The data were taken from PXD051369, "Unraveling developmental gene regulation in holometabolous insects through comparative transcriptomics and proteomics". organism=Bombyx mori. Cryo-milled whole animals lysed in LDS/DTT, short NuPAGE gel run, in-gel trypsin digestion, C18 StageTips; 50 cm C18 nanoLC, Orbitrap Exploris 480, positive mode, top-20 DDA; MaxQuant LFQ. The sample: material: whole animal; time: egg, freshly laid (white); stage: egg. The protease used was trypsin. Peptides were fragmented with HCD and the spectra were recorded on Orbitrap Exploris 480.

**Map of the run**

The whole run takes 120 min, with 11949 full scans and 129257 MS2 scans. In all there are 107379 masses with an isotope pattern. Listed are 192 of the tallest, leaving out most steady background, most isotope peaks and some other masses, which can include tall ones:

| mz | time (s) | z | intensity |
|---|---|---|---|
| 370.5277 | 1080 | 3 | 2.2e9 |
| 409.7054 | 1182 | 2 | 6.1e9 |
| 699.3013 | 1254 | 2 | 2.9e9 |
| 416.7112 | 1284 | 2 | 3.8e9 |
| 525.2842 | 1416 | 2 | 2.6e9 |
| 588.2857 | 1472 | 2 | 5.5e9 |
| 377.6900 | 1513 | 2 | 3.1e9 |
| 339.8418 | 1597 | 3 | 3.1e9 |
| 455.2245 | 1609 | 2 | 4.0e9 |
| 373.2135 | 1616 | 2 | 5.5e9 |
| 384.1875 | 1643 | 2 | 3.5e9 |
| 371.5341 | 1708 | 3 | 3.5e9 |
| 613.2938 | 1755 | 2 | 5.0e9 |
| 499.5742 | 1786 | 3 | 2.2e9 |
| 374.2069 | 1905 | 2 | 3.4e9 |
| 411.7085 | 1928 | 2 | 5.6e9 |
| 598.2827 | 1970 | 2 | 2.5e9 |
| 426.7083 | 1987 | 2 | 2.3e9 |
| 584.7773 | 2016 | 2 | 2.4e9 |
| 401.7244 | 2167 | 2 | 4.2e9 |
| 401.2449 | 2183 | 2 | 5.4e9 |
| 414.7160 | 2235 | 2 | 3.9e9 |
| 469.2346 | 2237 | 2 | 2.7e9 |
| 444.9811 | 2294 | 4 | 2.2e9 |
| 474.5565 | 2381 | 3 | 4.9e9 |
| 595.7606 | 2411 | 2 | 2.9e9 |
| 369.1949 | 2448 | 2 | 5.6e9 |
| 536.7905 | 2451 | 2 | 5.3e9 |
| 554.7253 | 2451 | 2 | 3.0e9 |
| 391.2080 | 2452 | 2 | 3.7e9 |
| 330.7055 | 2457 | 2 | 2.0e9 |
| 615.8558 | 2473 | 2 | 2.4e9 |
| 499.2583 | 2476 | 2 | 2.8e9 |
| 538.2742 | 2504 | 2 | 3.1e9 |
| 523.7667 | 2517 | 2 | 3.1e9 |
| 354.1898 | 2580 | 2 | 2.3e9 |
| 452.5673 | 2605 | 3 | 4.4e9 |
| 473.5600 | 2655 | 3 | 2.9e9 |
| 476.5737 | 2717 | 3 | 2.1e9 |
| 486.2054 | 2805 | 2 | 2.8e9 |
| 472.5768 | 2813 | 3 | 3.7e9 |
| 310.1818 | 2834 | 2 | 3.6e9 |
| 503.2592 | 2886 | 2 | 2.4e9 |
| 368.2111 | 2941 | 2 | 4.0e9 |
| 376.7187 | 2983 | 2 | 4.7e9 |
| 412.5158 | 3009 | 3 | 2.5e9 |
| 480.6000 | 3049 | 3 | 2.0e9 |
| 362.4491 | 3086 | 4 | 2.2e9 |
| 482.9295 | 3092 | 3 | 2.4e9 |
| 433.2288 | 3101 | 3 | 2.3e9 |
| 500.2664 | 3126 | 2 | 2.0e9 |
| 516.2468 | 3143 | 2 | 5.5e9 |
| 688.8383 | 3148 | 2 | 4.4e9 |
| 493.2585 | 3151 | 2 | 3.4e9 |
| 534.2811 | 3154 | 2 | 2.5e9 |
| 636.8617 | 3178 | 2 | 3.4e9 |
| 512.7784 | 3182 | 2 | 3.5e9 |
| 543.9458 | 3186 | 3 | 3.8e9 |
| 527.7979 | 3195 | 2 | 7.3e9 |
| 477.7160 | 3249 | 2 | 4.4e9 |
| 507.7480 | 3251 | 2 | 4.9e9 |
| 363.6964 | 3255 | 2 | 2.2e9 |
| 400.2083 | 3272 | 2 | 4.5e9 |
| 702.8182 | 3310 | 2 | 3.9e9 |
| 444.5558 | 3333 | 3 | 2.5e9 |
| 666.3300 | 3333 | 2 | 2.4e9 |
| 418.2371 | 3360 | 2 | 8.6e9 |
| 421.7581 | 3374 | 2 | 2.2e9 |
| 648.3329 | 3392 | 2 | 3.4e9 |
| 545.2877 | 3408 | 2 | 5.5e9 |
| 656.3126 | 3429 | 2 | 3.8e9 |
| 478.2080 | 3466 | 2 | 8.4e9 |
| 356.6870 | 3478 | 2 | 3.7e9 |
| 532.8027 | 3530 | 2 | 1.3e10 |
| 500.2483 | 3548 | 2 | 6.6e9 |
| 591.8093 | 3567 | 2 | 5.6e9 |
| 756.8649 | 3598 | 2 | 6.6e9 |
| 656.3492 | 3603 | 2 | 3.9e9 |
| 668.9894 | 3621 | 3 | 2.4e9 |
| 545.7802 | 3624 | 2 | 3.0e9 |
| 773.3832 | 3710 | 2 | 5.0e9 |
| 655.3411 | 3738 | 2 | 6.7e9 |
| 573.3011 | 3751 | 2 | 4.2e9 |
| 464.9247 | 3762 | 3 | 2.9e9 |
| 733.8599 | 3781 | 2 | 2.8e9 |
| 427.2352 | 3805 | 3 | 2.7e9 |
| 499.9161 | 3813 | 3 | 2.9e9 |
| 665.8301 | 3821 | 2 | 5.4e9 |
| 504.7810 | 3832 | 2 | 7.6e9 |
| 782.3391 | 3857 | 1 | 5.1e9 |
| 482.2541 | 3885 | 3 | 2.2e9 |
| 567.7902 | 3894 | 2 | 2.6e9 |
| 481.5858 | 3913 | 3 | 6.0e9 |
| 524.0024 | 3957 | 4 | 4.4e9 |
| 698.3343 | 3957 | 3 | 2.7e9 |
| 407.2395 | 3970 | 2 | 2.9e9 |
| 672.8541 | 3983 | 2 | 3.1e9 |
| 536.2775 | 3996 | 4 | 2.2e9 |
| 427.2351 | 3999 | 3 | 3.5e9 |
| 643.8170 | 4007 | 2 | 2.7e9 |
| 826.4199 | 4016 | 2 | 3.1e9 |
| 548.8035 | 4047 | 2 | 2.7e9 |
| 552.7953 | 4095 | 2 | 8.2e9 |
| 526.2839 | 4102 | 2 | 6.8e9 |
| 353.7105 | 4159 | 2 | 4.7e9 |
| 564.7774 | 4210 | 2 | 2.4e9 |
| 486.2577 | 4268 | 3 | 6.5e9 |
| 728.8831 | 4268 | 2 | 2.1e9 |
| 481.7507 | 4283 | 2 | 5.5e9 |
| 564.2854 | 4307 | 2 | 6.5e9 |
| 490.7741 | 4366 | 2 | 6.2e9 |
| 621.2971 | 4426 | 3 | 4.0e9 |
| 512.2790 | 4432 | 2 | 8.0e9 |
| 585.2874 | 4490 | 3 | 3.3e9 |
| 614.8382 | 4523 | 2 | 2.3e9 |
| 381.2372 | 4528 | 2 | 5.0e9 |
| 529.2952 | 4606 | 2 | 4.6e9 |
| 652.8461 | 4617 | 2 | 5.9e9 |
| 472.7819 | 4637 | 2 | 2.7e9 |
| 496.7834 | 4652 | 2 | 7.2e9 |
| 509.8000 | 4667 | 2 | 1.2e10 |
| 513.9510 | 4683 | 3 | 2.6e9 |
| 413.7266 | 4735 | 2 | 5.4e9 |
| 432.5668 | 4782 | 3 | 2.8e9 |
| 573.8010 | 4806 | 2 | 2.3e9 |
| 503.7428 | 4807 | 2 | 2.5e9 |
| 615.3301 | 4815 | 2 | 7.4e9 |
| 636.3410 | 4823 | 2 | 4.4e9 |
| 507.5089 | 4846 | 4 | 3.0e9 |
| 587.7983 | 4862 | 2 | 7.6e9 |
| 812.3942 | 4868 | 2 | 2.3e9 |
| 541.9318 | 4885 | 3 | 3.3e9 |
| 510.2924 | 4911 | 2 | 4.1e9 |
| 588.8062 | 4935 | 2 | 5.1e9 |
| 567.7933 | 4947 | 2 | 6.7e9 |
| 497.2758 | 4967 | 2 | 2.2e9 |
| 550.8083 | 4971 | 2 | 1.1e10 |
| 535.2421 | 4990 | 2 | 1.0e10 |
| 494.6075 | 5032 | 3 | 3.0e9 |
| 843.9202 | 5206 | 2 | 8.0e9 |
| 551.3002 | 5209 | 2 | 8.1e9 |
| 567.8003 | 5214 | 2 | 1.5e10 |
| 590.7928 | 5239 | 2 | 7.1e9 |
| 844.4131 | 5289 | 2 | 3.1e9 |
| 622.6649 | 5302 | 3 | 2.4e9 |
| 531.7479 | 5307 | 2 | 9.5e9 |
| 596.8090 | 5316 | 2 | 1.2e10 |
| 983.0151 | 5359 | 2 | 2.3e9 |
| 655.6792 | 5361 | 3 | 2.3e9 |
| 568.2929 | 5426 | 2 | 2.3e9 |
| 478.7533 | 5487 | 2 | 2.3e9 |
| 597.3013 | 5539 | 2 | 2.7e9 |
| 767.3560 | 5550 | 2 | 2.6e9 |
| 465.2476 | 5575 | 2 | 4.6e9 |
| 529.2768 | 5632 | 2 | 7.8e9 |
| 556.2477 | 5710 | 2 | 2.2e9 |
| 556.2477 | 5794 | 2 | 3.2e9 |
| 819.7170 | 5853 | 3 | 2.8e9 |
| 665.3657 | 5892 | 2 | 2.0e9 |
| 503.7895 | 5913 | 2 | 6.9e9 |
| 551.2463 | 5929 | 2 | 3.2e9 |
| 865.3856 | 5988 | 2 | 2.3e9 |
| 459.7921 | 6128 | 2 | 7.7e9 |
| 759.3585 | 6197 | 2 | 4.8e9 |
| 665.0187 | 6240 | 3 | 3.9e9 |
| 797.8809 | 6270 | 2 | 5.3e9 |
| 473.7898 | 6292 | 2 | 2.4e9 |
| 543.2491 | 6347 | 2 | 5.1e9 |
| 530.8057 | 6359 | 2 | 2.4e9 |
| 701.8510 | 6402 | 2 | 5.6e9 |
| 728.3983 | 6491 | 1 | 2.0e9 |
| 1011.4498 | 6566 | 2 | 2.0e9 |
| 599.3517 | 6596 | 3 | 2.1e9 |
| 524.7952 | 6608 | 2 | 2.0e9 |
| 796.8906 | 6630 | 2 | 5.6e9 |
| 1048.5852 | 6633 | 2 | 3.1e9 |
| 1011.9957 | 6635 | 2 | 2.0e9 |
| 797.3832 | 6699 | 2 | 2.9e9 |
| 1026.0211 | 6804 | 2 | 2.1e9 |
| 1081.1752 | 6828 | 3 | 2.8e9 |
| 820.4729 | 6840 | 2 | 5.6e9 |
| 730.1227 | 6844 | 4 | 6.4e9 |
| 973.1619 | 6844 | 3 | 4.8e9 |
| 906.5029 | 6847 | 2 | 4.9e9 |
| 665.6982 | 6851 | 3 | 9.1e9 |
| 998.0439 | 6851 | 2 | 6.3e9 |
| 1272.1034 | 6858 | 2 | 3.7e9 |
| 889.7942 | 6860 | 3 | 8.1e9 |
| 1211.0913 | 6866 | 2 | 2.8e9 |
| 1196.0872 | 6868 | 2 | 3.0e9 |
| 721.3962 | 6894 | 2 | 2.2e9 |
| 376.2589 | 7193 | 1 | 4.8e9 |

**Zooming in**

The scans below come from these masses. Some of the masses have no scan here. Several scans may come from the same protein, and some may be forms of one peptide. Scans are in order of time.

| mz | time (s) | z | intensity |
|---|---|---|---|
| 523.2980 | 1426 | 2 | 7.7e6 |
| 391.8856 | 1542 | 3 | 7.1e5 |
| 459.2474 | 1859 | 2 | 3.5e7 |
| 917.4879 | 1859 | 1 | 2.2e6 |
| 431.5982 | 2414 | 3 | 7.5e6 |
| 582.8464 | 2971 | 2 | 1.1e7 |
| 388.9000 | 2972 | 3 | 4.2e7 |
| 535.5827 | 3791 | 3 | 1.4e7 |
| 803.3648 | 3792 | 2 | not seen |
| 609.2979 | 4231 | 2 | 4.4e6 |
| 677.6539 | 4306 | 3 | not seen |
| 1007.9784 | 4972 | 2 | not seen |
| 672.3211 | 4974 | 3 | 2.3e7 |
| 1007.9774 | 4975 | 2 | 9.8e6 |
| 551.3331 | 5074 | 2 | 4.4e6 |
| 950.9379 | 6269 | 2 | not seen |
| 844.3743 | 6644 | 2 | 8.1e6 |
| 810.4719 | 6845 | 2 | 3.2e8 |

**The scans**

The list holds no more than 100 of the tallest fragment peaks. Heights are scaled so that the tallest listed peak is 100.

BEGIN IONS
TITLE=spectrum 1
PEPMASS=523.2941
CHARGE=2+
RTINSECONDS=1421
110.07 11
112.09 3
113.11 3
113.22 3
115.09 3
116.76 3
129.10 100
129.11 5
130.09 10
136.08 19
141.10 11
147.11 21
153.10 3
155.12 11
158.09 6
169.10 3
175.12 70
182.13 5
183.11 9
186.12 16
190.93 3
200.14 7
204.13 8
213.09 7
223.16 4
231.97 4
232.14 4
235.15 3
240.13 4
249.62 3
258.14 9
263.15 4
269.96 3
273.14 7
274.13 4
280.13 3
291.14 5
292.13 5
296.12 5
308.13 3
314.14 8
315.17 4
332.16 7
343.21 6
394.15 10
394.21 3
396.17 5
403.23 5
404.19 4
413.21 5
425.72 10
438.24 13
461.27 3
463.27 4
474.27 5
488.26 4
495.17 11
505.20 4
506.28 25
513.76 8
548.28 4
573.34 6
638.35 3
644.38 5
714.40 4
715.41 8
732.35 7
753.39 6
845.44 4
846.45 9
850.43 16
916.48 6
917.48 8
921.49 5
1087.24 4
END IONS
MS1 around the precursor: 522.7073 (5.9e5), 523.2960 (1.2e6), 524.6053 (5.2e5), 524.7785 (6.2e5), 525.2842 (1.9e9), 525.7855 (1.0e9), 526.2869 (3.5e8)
ID: KAMAAVAAQGK
Confidence: 0.99
Protein: Phosphoglycerate mutase (PGLYM, Q3S2I9)
Peak annotations: 129.10 = y1-H2O; 130.09 = y1-NH3; 147.11 = y1; 182.13 = b2-H2O; 183.11 = b2-NH3; 186.12 = y2-H2O; 200.14 = b2; 204.13 = y2; 315.17 = y3-NH3; 403.23 = y4; 474.27 = y5; 573.34 = y6; 644.38 = y7; 714.40 = b8; 715.41 = y8; 846.45 = y9; 917.48 = y10

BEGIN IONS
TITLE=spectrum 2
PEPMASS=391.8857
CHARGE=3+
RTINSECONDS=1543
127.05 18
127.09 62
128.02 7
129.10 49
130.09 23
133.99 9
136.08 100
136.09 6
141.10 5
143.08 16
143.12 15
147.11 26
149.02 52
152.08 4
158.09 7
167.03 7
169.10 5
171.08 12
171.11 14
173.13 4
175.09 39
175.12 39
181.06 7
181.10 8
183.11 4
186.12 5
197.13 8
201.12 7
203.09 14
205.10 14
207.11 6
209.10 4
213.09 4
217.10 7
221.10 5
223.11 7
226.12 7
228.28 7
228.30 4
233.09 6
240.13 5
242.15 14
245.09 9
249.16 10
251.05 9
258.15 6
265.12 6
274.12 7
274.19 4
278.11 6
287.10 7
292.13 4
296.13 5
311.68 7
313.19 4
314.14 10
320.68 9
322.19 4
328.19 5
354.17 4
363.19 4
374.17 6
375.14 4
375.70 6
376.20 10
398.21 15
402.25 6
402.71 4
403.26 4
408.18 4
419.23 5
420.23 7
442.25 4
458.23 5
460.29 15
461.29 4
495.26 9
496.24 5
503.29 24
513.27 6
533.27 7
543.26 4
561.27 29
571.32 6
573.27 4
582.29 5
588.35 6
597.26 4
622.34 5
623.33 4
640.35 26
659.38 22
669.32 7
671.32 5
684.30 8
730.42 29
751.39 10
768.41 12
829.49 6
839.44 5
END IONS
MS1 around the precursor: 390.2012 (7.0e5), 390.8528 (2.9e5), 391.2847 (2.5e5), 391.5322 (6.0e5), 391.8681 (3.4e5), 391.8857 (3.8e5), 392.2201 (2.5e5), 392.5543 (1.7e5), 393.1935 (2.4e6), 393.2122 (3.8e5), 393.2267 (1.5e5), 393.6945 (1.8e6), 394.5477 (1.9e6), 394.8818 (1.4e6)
ID: AMAAVAAQGK(cam)AK
Confidence: 0.75
Protein: Phosphoglycerate mutase (PGLYM, Q3S2I9), if the peptide is right
Peak annotations: 129.10 = y1-H2O; 130.09 = y1-NH3; 147.11 = y1; 175.09 = a2; 201.12 = y2-NH3; 203.09 = b2; 274.12 = b3; 403.26 = y3; 442.25 = y9-NH3++; 460.29 = y4; 571.32 = y5-NH3; 588.35 = y5; 659.38 = y6; 730.42 = y7; 829.49 = y8

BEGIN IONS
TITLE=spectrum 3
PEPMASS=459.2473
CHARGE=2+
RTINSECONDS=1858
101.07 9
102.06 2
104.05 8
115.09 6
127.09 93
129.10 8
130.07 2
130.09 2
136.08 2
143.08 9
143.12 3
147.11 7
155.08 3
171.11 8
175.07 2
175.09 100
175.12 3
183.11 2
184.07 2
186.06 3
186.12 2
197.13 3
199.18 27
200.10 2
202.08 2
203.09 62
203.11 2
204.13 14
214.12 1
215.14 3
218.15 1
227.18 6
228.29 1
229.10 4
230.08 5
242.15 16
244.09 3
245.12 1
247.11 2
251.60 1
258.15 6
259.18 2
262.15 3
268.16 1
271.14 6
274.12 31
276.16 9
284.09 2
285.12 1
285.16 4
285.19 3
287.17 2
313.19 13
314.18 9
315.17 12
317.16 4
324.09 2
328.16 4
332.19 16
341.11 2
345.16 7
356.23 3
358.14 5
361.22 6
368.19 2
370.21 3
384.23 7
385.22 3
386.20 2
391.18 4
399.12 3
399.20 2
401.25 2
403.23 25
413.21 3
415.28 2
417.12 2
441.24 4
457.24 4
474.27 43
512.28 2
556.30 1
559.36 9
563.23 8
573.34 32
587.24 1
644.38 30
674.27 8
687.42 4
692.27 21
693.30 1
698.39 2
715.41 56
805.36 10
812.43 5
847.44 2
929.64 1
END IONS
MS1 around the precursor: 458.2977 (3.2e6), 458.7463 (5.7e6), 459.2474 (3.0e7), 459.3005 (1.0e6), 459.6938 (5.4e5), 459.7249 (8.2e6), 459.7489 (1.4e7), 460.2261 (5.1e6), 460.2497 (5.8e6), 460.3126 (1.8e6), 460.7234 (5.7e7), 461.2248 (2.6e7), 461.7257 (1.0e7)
Against scan 1, this peptide measures about 128.09 Da lighter. Shared peaks include scan 1's y1, y2, y4, y5, y6, y7 and y8.
ID: AMAAVAAQGK
Confidence: 0.99
Protein: Phosphoglycerate mutase (PGLYM, Q3S2I9)
Peak annotations: 101.07 = imm. Q; 104.05 = imm. M; 115.09 = int AA-CO; 129.10 = y1-H2O; 130.09 = y1-NH3; 143.08 = int AA; 143.12 = int AV-CO; 147.11 = y1; 171.11 = int AV; 175.09 = a2; 186.12 = y2-H2O; 200.10 = int AQ; 203.09 = b2; 204.13 = y2; 242.15 = int AAV; 271.14 = int AAQ; 274.12 = b3; 287.17 = y6++; 313.19 = int AAVA; 314.18 = y3-H2O; 315.17 = y3-NH3; 317.16 = a4; 328.16 = int AAQG; 332.19 = y3; 345.16 = b4; 370.21 = int VAAQ; 386.20 = y4-NH3; 403.23 = y4; 457.24 = y5-NH3; 474.27 = y5; 556.30 = y6-NH3; 573.34 = y6; 644.38 = y7; 715.41 = y8
Likely interfering peptide: NDQVVVSR (2+, m/z 458.75): 175.12 = y1; 230.08 = b2; 262.15 = y2; 358.14 = b3; 361.22 = y3; 559.36 = y5; 687.42 = y6

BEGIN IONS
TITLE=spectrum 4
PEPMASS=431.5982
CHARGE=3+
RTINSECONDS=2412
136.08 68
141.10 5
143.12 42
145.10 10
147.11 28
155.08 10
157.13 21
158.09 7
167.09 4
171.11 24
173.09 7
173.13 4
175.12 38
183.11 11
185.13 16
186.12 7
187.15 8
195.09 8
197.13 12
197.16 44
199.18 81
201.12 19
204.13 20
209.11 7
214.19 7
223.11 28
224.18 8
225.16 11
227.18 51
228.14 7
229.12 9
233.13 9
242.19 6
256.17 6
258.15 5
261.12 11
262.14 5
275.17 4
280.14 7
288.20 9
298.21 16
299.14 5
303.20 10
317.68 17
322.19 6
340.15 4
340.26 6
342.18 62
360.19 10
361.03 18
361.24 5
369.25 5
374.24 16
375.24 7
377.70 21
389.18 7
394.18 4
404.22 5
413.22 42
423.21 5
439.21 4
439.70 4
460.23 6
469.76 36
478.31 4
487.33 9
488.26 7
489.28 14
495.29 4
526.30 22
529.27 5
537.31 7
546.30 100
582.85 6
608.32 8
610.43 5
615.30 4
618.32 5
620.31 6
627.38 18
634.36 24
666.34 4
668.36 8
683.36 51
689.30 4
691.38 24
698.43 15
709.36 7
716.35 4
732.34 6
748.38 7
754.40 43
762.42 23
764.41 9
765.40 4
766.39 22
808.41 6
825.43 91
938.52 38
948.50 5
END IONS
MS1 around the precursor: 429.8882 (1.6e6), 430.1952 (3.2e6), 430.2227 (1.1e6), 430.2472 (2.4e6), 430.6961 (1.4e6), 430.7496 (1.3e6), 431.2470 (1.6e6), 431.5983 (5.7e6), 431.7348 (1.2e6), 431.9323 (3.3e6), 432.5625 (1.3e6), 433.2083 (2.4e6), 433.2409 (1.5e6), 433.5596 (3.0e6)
ID: KIIIAAHGNSLR
Confidence: 0.99
Protein: Phosphoglycerate mutase (PGLYM, Q3S2I9)
Peak annotations: 157.13 = int IA-CO; 158.09 = y1-NH3; 167.09 = int HG-CO; 173.13 = int SL-CO; 175.12 = y1; 183.11 = int SL-H2O; 185.13 = int IA; 195.09 = int HG; 199.18 = int II-CO; 201.12 = int SL; 209.11 = int AH; 214.19 = a2; 224.18 = b2-H2O; 225.16 = b2-NH3; 227.18 = int II; 242.19 = b2; 256.17 = int IAA; 280.14 = int AAH; 288.20 = y2; 298.21 = int IIA; 340.26 = int III; 342.18 = y6++; 369.25 = int IIAA; 375.24 = y3; 377.70 = y7++; 413.22 = y8++; 469.76 = y9++; 489.28 = y4; 526.30 = y10++; 529.27 = y5-NH3; 546.30 = y5; 582.85 = y11++; 610.43 = b6; 666.34 = y6-NH3; 683.36 = y6; 754.40 = y7; 808.41 = y8-NH3; 825.43 = y8; 938.52 = y9

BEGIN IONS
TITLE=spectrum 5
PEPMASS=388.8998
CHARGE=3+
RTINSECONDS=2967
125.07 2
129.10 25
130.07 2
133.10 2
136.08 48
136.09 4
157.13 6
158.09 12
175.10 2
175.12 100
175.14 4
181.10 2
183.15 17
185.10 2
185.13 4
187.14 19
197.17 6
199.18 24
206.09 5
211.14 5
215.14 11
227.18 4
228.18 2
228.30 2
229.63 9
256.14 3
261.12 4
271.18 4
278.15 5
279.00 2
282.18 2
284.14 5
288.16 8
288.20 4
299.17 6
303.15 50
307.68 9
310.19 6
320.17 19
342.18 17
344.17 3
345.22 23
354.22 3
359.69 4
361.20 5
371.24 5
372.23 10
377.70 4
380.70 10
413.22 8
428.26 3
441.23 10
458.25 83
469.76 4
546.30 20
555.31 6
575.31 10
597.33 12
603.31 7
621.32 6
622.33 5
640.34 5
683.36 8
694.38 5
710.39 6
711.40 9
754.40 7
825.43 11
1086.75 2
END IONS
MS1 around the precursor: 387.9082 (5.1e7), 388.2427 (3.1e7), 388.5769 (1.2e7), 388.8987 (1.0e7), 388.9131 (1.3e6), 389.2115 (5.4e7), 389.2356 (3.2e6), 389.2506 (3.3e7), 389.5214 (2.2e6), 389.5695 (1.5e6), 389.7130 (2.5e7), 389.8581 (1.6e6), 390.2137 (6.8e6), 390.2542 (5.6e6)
Compared with scan 4, this peptide measures about 128.10 Da lighter. The peaks in common include that scan's y5, y6, y6++, y7, y7++, y8, y8++ and y9++.
ID: IIIAAHGNSLR
Confidence: 0.99
Protein: Phosphoglycerate mutase (PGLYM, Q3S2I9)
Peak annotations: 158.09 = y1-NH3; 175.12 = y1; 199.18 = a2; 227.18 = b2; 271.18 = y2-NH3; 288.20 = y2; 342.18 = y6++; 377.70 = y7++; 413.22 = y8++; 469.76 = y9++; 546.30 = y5; 683.36 = y6; 754.40 = y7; 825.43 = y8

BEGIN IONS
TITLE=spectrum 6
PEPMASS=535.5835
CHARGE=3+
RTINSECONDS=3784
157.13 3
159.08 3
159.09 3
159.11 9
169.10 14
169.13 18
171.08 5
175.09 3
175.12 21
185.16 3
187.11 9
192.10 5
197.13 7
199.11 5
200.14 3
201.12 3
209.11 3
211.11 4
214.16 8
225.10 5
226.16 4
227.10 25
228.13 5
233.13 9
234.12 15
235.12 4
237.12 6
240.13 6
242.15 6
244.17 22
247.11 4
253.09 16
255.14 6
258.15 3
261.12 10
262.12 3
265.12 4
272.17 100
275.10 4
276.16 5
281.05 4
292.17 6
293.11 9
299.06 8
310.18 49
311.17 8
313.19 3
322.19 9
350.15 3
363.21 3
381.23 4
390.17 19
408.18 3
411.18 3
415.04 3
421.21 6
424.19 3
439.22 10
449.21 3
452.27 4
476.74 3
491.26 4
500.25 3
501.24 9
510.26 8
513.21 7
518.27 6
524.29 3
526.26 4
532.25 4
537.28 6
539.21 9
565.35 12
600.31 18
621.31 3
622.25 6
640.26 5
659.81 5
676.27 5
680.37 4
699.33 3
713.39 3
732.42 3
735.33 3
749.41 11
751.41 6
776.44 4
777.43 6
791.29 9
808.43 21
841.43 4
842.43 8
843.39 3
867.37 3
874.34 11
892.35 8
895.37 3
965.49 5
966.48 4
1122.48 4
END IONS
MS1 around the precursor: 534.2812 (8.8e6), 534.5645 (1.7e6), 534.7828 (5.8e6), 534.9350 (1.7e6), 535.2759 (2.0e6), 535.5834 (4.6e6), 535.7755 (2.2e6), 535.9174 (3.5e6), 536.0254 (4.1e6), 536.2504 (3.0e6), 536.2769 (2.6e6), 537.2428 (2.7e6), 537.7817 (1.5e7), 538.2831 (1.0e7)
ID: DHPYYDTIVNDPR
Confidence: 0.99
Protein: Phosphoglycerate mutase (PGLYM, Q3S2I9)
Peak annotations: 175.12 = y1; 225.10 = a2; 253.09 = b2; 255.14 = y2-NH3; 272.17 = y2; 350.15 = b3; 424.19 = int PYY; 501.24 = y4; 513.21 = b4; 539.21 = int PYYD; 600.31 = y5; 640.26 = int PYYDT; 676.27 = b5; 713.39 = y6; 791.29 = b6; 874.34 = b7-H2O; 892.35 = b7

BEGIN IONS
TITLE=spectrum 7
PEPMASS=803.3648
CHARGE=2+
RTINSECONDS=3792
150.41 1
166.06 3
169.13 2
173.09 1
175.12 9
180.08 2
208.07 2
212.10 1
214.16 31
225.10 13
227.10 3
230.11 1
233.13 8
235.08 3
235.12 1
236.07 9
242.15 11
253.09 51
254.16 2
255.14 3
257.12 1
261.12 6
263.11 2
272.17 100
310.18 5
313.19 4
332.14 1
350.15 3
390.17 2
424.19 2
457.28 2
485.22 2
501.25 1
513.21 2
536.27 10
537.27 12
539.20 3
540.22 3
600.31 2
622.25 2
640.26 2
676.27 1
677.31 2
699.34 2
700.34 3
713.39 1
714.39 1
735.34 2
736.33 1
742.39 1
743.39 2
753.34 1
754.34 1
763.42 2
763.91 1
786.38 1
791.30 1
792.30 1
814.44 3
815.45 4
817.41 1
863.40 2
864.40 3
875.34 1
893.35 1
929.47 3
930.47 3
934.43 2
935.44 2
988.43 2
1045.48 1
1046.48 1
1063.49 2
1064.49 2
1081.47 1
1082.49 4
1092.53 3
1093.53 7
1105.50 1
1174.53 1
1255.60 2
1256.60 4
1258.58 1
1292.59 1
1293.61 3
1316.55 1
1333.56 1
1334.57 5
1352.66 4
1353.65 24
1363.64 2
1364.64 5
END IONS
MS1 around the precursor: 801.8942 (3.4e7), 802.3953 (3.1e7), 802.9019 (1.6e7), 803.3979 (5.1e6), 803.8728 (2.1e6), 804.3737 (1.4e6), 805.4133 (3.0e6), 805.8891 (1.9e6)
ID: DHPYYDTIVNDPR at M+1
Confidence: 0.75
Protein: Phosphoglycerate mutase (PGLYM, Q3S2I9), if the peptide is right
Peak annotations: 175.12 = y1; 225.10 = a2; 233.13 = int PY-CO; 235.08 = b2-H2O; 253.09 = b2; 254.16 = y2-H2O; 255.14 = y2-NH3; 261.12 = int PY; 272.17 = y2; 332.14 = b3-H2O; 350.15 = b3; 424.19 = int PYY; 485.22 = a4; 501.25 = y4; 513.21 = b4; 600.31 = y5; 640.26 = int PYYDT; 676.27 = b5; 713.39 = y6; 714.39 = y6 13C; 791.30 = b6; 792.30 = b6 13C; 814.44 = y7; 815.45 = y7 13C; 929.47 = y8; 930.47 = y8 13C; 1092.53 = y9; 1093.53 = y9 13C; 1255.60 = y10; 1256.60 = y10 13C; 1316.55 = b11-NH3; 1333.56 = b11; 1334.57 = b11 13C

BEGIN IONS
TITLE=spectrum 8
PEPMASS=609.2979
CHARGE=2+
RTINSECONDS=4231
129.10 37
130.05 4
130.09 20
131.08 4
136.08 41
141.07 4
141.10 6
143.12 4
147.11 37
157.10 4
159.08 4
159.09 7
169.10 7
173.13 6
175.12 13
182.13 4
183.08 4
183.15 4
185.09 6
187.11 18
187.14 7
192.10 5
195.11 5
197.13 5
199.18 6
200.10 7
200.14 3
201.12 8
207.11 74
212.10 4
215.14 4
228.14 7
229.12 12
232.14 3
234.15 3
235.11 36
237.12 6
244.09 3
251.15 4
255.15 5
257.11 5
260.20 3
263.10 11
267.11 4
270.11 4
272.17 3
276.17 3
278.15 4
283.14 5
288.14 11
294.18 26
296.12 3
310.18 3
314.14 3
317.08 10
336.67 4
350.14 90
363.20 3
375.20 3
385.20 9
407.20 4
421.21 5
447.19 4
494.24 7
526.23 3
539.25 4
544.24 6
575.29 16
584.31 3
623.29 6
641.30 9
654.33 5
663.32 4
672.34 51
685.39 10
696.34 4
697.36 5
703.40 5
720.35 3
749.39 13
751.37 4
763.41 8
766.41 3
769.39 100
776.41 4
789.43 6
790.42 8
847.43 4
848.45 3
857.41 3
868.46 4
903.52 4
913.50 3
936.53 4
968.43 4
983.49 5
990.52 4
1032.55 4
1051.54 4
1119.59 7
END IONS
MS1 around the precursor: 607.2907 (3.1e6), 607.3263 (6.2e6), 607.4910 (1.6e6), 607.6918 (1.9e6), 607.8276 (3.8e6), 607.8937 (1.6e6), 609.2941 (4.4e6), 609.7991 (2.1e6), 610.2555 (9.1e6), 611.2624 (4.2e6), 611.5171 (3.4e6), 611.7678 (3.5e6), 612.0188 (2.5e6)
ID: SFDVPPPAMEK
Confidence: 0.99
Protein: Phosphoglycerate mutase (PGLYM, Q3S2I9)
Peak annotations: 129.10 = y1-H2O; 130.09 = y1-NH3; 141.10 = int PA-CO; 147.11 = y1; 169.10 = int PA; 195.11 = int PP; 197.13 = int VP; 207.11 = a2; 235.11 = b2; 263.10 = int FD; 294.18 = int VPP; 336.67 = y6++; 350.14 = b3; 363.20 = int PPPA; 385.20 = y7++; 407.20 = y3; 494.24 = int PPPAM; 526.23 = int PPAME; 575.29 = y5; 623.29 = int PPPAME; 654.33 = y6-H2O; 672.34 = y6; 769.39 = y7; 868.46 = y8; 983.49 = y9

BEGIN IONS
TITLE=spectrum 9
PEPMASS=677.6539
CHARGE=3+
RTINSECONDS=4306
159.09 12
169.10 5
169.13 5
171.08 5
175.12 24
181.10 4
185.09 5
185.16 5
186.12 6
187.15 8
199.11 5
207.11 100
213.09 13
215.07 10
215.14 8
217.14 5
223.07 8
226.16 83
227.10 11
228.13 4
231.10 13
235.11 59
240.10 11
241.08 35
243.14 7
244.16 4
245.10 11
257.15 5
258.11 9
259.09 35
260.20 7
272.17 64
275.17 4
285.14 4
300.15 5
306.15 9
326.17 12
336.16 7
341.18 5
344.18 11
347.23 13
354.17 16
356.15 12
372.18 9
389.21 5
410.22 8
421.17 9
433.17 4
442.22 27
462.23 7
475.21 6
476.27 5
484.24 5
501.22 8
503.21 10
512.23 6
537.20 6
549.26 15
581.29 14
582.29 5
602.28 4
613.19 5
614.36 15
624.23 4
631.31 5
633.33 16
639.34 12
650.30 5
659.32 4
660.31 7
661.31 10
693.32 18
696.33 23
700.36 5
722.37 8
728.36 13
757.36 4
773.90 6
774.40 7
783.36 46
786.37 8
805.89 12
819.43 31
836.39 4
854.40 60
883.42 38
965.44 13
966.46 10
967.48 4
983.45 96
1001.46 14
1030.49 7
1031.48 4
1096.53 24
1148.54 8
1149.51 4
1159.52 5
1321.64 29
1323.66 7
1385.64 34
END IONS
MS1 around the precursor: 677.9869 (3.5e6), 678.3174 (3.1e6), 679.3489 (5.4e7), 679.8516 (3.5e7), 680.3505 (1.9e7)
ID: YAADPKPEEFPM(ox)YESLK
Confidence: 0.99
Protein: Phosphoglycerate mutase (PGLYM, Q3S2I9)
Peak annotations: 207.11 = a2; 235.11 = b2; 258.11 = int AAD; 260.20 = y2; 306.15 = b3; 341.18 = int DPK; 347.23 = y3; 356.15 = int PEE; 410.22 = y7-CH4SO++; 421.17 = b4; 442.22 = y7++; 476.27 = y4; 484.24 = int KPEE; 503.21 = int PEEF; 537.20 = int PM(ox)YE; 581.29 = int PKPEE; 624.23 = int PM(ox)YES; 639.34 = y5; 693.32 = y11++; 722.37 = y6-CH4SO; 728.36 = int PKPEEF; 757.36 = y12++; 773.90 = y13-CH4SO++; 774.40 = y13-CH4SO++ 13C; 786.37 = y6; 805.89 = y13++; 819.43 = y7-CH4SO; 854.40 = b8-H2O; 883.42 = y7; 983.45 = b9-H2O; 1001.46 = b9; 1030.49 = y8; 1148.54 = b10; 1159.52 = y9; 1321.64 = y11-CH4SO; 1385.64 = y11

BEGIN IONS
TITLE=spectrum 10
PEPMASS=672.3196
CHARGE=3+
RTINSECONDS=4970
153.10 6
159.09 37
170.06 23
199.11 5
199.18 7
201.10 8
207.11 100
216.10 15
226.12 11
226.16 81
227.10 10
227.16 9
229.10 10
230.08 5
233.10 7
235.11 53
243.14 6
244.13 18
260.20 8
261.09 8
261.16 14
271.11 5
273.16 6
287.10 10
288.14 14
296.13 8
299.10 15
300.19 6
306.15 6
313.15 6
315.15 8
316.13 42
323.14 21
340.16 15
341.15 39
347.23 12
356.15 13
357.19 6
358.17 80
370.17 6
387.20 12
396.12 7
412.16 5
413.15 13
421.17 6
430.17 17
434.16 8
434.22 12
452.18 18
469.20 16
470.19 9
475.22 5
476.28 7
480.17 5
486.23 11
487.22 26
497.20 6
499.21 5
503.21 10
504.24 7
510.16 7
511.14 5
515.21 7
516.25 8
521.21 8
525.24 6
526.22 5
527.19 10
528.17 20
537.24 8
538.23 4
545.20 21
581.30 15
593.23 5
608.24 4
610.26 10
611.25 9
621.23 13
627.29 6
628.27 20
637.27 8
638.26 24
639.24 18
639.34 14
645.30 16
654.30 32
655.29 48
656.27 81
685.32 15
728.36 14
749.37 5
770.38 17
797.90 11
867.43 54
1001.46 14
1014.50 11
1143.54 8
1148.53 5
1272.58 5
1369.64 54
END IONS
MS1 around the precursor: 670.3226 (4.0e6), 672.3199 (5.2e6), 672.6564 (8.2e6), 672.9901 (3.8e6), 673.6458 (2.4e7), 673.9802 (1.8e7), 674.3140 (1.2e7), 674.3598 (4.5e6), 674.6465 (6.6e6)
Compared with scan 9, the neutral mass is about 16.00 Da lighter. The peaks in common include scan 9's b3, b4, b9, b10, y2, y3, y4 and y5. Moved by the same mass, divided by the ion's charge: scan 9's y6 to 770.38, y7 to 867.43, y7++ to 434.22, y8 to 1014.50, y9 to 1143.54.
ID: YAADPKPEEFPMYESLK
Confidence: 0.99
Protein: Phosphoglycerate mutase (PGLYM, Q3S2I9)
Peak annotations: 207.11 = a2; 235.11 = b2; 260.20 = y2; 288.14 = b3-H2O; 306.15 = b3; 347.23 = y3; 356.15 = int PEE; 421.17 = b4; 434.22 = y7++; 476.28 = y4; 503.21 = int PEEF; 521.21 = int PMYE; 581.30 = int PKPEE; 608.24 = int PMYES; 639.34 = y5; 685.32 = y11++; 728.36 = int PKPEEF; 749.37 = y12++; 770.38 = y6; 797.90 = y13++; 867.43 = y7; 1001.46 = b9; 1014.50 = y8; 1143.54 = y9; 1148.53 = b10; 1272.58 = y10; 1369.64 = y11

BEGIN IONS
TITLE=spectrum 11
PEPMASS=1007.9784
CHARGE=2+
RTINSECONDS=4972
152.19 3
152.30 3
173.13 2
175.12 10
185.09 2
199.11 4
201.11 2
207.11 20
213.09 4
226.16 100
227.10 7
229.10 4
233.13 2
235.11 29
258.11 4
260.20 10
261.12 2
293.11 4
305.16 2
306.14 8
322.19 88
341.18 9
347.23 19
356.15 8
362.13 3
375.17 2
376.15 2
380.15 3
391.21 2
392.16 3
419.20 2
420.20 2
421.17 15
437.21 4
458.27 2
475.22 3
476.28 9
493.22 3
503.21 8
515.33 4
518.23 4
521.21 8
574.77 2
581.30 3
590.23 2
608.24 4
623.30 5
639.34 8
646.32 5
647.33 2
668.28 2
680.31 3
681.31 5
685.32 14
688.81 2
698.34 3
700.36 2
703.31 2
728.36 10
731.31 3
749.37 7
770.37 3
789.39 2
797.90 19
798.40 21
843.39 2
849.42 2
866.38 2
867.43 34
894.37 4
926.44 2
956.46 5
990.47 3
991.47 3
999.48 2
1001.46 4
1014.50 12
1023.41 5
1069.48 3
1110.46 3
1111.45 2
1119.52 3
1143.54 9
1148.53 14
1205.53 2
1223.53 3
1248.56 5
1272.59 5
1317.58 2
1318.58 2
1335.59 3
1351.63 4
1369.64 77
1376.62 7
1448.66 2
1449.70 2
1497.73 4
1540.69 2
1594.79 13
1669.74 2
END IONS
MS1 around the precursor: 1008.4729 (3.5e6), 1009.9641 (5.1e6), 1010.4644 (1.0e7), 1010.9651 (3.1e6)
The same neutral mass as scan 10, at another charge and at about the same time. Shared peaks include scan 10's y7, y8, y9, y10, y11, y11++, y12++ and y13++.
ID: YAADPKPEEFPMYESLK
Confidence: 0.99
Protein: Phosphoglycerate mutase (PGLYM, Q3S2I9)
Peak annotations: 185.09 = int DP-CO; 199.11 = int PE-CO; 201.11 = int PM-CO; 207.11 = a2; 213.09 = int DP; 226.16 = int PK; 227.10 = int PE; 229.10 = int PM; 235.11 = b2; 258.11 = int AAD; 260.20 = y2; 293.11 = int YE; 306.14 = b3; 341.18 = int DPK; 347.23 = y3; 356.15 = int PEE; 380.15 = int YES; 421.17 = b4; 476.28 = y4; 503.21 = int PEEF; 518.23 = b5; 521.21 = int PMYE; 574.77 = b10++; 581.30 = int PKPEE; 608.24 = int PMYES; 623.30 = b11++; 639.34 = y5; 646.32 = b6; 685.32 = y11++; 688.81 = b12++; 728.36 = int PKPEEF; 731.31 = int PEEFPM; 749.37 = y12++; 789.39 = y13-NH3++; 797.90 = y13++; 798.40 = y13++ 13C; 849.42 = y7-H2O; 867.43 = y7; 926.44 = y16++; 1001.46 = b9; 1014.50 = y8; 1143.54 = y9; 1148.53 = b10; 1272.59 = y10; 1351.63 = y11-H2O; 1369.64 = y11; 1376.62 = b12; 1497.73 = y12; 1594.79 = y13

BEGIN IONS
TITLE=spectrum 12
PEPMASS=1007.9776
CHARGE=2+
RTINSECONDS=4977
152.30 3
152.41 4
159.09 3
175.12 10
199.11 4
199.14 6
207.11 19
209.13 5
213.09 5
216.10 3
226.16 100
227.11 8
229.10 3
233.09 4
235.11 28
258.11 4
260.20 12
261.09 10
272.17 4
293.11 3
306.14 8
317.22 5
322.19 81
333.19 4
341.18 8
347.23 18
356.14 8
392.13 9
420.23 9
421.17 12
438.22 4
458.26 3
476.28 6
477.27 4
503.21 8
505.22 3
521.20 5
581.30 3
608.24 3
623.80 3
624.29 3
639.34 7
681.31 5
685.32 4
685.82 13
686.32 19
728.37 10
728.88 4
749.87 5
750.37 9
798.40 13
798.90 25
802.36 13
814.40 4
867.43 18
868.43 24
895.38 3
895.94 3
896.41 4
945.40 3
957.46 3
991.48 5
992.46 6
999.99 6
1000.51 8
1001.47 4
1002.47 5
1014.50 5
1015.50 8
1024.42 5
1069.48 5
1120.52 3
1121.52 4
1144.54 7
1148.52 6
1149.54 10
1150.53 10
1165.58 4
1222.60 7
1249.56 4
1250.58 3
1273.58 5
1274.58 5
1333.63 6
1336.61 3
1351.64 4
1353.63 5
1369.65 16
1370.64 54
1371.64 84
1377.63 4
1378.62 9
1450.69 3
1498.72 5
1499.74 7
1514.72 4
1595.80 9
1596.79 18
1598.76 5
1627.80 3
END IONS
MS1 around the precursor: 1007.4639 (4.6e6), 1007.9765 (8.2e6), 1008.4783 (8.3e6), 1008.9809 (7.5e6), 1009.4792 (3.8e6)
The same precursor as scan 11 and at about the same time. The peaks in common include scan 11's y2, y3, y4, y5, y7, y8, y11 and y11++.
ID: YAADPKPEEFPMYESLK
Confidence: 0.99
Protein: Phosphoglycerate mutase (PGLYM, Q3S2I9)
Peak annotations: 207.11 = a2; 235.11 = b2; 260.20 = y2; 306.14 = b3; 347.23 = y3; 421.17 = b4; 458.26 = y4-H2O; 476.28 = y4; 639.34 = y5; 685.32 = y11++; 867.43 = y7; 1001.47 = b9; 1002.47 = b9 13C; 1014.50 = y8; 1148.52 = b10; 1351.64 = y11-H2O; 1369.65 = y11

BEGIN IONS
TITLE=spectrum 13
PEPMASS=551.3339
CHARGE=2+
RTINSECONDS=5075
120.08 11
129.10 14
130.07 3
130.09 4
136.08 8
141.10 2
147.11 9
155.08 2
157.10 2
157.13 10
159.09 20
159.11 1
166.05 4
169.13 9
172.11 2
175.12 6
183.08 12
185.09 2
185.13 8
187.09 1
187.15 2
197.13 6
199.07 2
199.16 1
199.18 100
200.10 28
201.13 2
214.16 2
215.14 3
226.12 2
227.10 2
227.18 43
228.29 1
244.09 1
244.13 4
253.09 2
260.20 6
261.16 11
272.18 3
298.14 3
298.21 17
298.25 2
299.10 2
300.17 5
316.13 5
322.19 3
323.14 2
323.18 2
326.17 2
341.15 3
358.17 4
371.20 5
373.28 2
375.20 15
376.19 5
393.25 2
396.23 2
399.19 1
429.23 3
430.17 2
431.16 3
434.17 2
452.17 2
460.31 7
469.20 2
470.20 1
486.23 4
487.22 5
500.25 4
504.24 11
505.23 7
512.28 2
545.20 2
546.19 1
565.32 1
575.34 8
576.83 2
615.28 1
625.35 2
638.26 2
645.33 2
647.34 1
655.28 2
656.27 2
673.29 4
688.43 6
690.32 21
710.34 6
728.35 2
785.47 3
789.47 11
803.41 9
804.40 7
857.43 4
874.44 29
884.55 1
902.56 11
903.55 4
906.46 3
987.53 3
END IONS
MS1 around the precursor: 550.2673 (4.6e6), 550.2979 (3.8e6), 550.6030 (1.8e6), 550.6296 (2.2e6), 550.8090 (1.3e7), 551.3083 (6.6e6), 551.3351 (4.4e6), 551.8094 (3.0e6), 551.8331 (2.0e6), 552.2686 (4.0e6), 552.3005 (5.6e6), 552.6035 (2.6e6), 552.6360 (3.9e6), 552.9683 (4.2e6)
ID: AQITLN(deam)SILK
Confidence: 0.90
Protein: Phosphoglycerate mutase (PGLYM, Q3S2I9)
Peak annotations: 129.10 = y1-H2O; 130.09 = y1-NH3; 147.11 = y1; 172.11 = a2; 183.08 = b2-NH3; 200.10 = b2; 260.20 = y2; 373.28 = y3; 396.23 = b4-H2O; 460.31 = y4; 575.34 = y5; 688.43 = y6; 789.47 = y7; 884.55 = y8-H2O; 902.56 = y8

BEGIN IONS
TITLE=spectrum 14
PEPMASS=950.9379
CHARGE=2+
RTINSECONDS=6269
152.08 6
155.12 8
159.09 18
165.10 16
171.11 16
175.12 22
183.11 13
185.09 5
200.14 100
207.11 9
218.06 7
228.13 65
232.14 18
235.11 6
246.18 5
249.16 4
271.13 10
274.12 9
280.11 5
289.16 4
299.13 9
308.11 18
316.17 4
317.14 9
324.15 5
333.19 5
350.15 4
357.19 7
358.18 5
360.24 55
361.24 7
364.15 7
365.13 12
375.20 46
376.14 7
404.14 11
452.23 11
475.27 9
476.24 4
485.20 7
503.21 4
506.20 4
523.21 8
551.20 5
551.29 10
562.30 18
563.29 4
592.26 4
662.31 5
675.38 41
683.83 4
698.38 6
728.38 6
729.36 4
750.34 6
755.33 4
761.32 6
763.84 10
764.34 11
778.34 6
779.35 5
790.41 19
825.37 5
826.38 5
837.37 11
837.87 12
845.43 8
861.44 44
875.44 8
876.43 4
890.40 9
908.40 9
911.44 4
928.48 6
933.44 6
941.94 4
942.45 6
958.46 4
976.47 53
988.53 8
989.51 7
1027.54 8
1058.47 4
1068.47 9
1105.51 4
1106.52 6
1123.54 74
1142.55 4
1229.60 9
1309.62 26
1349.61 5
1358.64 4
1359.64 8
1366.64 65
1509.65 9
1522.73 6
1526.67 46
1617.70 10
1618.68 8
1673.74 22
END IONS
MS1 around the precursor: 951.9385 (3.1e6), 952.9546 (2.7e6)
ID: NLFC(cam)GWFDADLSDKGR
Confidence: 0.99
Protein: Phosphoglycerate mutase (PGLYM, Q3S2I9)
Peak annotations: 159.09 = imm. W; 175.12 = y1; 200.14 = a2; 218.06 = int C(cam)G; 228.13 = b2; 232.14 = y2; 280.11 = int FC(cam)-CO; 308.11 = int FC(cam); 357.19 = b3-H2O; 358.18 = b3-NH3; 360.24 = y3; 365.13 = int FC(cam)G; 375.20 = b3; 404.14 = int C(cam)GW; 475.27 = y4; 506.20 = int GWFD; 562.30 = y5; 592.26 = b5; 675.38 = y6; 683.83 = y12++; 750.34 = a6; 755.33 = y13-NH3++; 763.84 = y13++; 764.34 = y13++ 13C; 778.34 = b6; 790.41 = y7; 837.37 = y14++; 837.87 = y14++ 13C; 861.44 = y8; 941.94 = precursor-H2O++; 942.45 = precursor-H2O++ 13C; 958.46 = y9-H2O; 976.47 = y9; 1106.52 = y10-NH3; 1123.54 = y10; 1309.62 = y11; 1349.61 = y12-NH3; 1366.64 = y12; 1509.65 = y13-NH3; 1526.67 = y13; 1673.74 = y14

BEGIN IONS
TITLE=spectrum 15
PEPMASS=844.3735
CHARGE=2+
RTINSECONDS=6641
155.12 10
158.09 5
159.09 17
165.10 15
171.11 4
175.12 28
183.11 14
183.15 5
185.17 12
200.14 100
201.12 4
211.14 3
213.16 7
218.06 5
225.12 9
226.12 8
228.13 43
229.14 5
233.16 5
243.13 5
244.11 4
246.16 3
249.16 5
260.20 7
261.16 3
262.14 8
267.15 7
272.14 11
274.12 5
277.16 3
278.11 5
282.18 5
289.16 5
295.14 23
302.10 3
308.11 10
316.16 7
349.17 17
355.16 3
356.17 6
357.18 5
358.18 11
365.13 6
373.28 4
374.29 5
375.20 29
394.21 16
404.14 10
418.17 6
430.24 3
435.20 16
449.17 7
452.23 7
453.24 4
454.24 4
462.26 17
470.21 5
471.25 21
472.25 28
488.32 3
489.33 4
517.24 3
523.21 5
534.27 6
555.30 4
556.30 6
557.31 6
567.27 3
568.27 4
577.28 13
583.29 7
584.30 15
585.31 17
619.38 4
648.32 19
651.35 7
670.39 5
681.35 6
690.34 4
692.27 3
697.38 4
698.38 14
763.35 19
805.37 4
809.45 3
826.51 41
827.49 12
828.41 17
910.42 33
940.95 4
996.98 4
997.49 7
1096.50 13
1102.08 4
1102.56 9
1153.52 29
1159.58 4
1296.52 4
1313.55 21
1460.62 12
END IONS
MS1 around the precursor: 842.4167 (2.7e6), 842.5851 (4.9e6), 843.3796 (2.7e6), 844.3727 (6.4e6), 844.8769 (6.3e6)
Compared with scan 14, the neutral mass is about 213.13 Da lighter. Recurring here: that scan's b2 and b3. Moved by the same mass: scan 14's y4 to 262.14 (y2 here), y5 to 349.17 (y3 here), y6 to 462.26 (y4 here), y7 to 577.28 (y5 here), y8 to 648.32 (y6 here).
ID: NLFC(cam)GWFDADLSDK
Confidence: 0.99
Protein: Phosphoglycerate mutase (PGLYM, Q3S2I9)
Peak annotations: 159.09 = imm. W; 200.14 = a2; 228.13 = b2; 262.14 = y2; 302.10 = int DAD; 349.17 = y3; 358.18 = b3-NH3; 365.13 = int FC(cam)G; 375.20 = b3; 404.14 = int C(cam)GW; 449.17 = int FDAD; 462.26 = y4; 577.28 = y5; 648.32 = y6; 763.35 = y7; 910.42 = y8; 1096.50 = y9; 1153.52 = y10; 1296.52 = y11-NH3; 1313.55 = y11; 1460.62 = y12

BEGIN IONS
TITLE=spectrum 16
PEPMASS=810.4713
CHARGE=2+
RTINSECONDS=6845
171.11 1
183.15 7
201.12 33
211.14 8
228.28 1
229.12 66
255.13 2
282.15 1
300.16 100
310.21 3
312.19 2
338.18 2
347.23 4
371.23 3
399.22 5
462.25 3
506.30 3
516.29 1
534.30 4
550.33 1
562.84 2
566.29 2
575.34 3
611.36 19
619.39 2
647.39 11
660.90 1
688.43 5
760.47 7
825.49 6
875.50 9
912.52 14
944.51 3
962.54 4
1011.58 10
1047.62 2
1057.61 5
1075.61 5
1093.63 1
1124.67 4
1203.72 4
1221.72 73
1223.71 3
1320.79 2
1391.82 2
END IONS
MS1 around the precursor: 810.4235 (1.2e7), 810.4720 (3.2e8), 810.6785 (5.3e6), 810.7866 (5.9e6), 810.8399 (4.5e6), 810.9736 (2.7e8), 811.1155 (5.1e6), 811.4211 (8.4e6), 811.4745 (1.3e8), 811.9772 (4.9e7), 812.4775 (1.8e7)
ID: DIAVPLVSHLIDSLK
Confidence: 0.75
Peak annotations: 171.11 = int AV; 183.15 = int PL-CO; 201.12 = a2; 211.14 = int PL; 229.12 = b2; 282.15 = b3-H2O; 300.16 = b3; 310.21 = int VPL; 338.18 = int SHL; 347.23 = y3; 371.23 = a4; 399.22 = b4; 462.25 = y4; 506.30 = y9++; 534.30 = int PLVSH; 562.84 = y10++; 575.34 = y5; 611.36 = y11++; 647.39 = int PLVSHL; 660.90 = y12++; 688.43 = y6; 825.49 = y7; 912.52 = y8; 1011.58 = y9; 1124.67 = y10; 1203.72 = y11-H2O; 1221.72 = y11; 1320.79 = y12; 1391.82 = y13

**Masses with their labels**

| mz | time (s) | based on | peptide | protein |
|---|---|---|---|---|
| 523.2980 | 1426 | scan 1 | KAMAAVAAQGK | PGLYM |
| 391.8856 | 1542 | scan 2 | AMAAVAAQGK(cam)AK (uncertain) | PGLYM, if the peptide is right |
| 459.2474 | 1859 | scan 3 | AMAAVAAQGK | PGLYM |
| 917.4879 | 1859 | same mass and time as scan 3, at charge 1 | AMAAVAAQGK | PGLYM |
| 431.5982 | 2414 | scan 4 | KIIIAAHGNSLR | PGLYM |
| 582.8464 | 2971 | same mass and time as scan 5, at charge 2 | IIIAAHGNSLR | PGLYM |
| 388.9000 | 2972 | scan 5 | IIIAAHGNSLR | PGLYM |
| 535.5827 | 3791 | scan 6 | DHPYYDTIVNDPR | PGLYM |
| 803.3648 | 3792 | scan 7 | DHPYYDTIVNDPR at M+1 (uncertain) | PGLYM, if the peptide is right |
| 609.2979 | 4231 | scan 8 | SFDVPPPAMEK | PGLYM |
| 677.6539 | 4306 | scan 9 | YAADPKPEEFPM(ox)YESLK | PGLYM |
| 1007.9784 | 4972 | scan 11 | YAADPKPEEFPMYESLK | PGLYM |
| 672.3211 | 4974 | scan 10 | YAADPKPEEFPMYESLK | PGLYM |
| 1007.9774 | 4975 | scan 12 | YAADPKPEEFPMYESLK | PGLYM |
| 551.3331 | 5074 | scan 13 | AQITLN(deam)SILK | PGLYM |
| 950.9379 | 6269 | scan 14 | NLFC(cam)GWFDADLSDKGR | PGLYM |
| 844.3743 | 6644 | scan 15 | NLFC(cam)GWFDADLSDK | PGLYM |
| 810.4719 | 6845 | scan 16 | DIAVPLVSHLIDSLK (uncertain) | - |

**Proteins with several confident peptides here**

- Scans 1, 3, 4, 5, 6, 8, 9, 10, 11, 12, 13, 14 and 15: 10 peptides of Phosphoglycerate mutase (PGLYM, Q3S2I9). These scans cover residues 21-36, 64-73, 119-159, 182-193 and 243-253 of its 255 residues. Scans 2 and 7 may belong here too.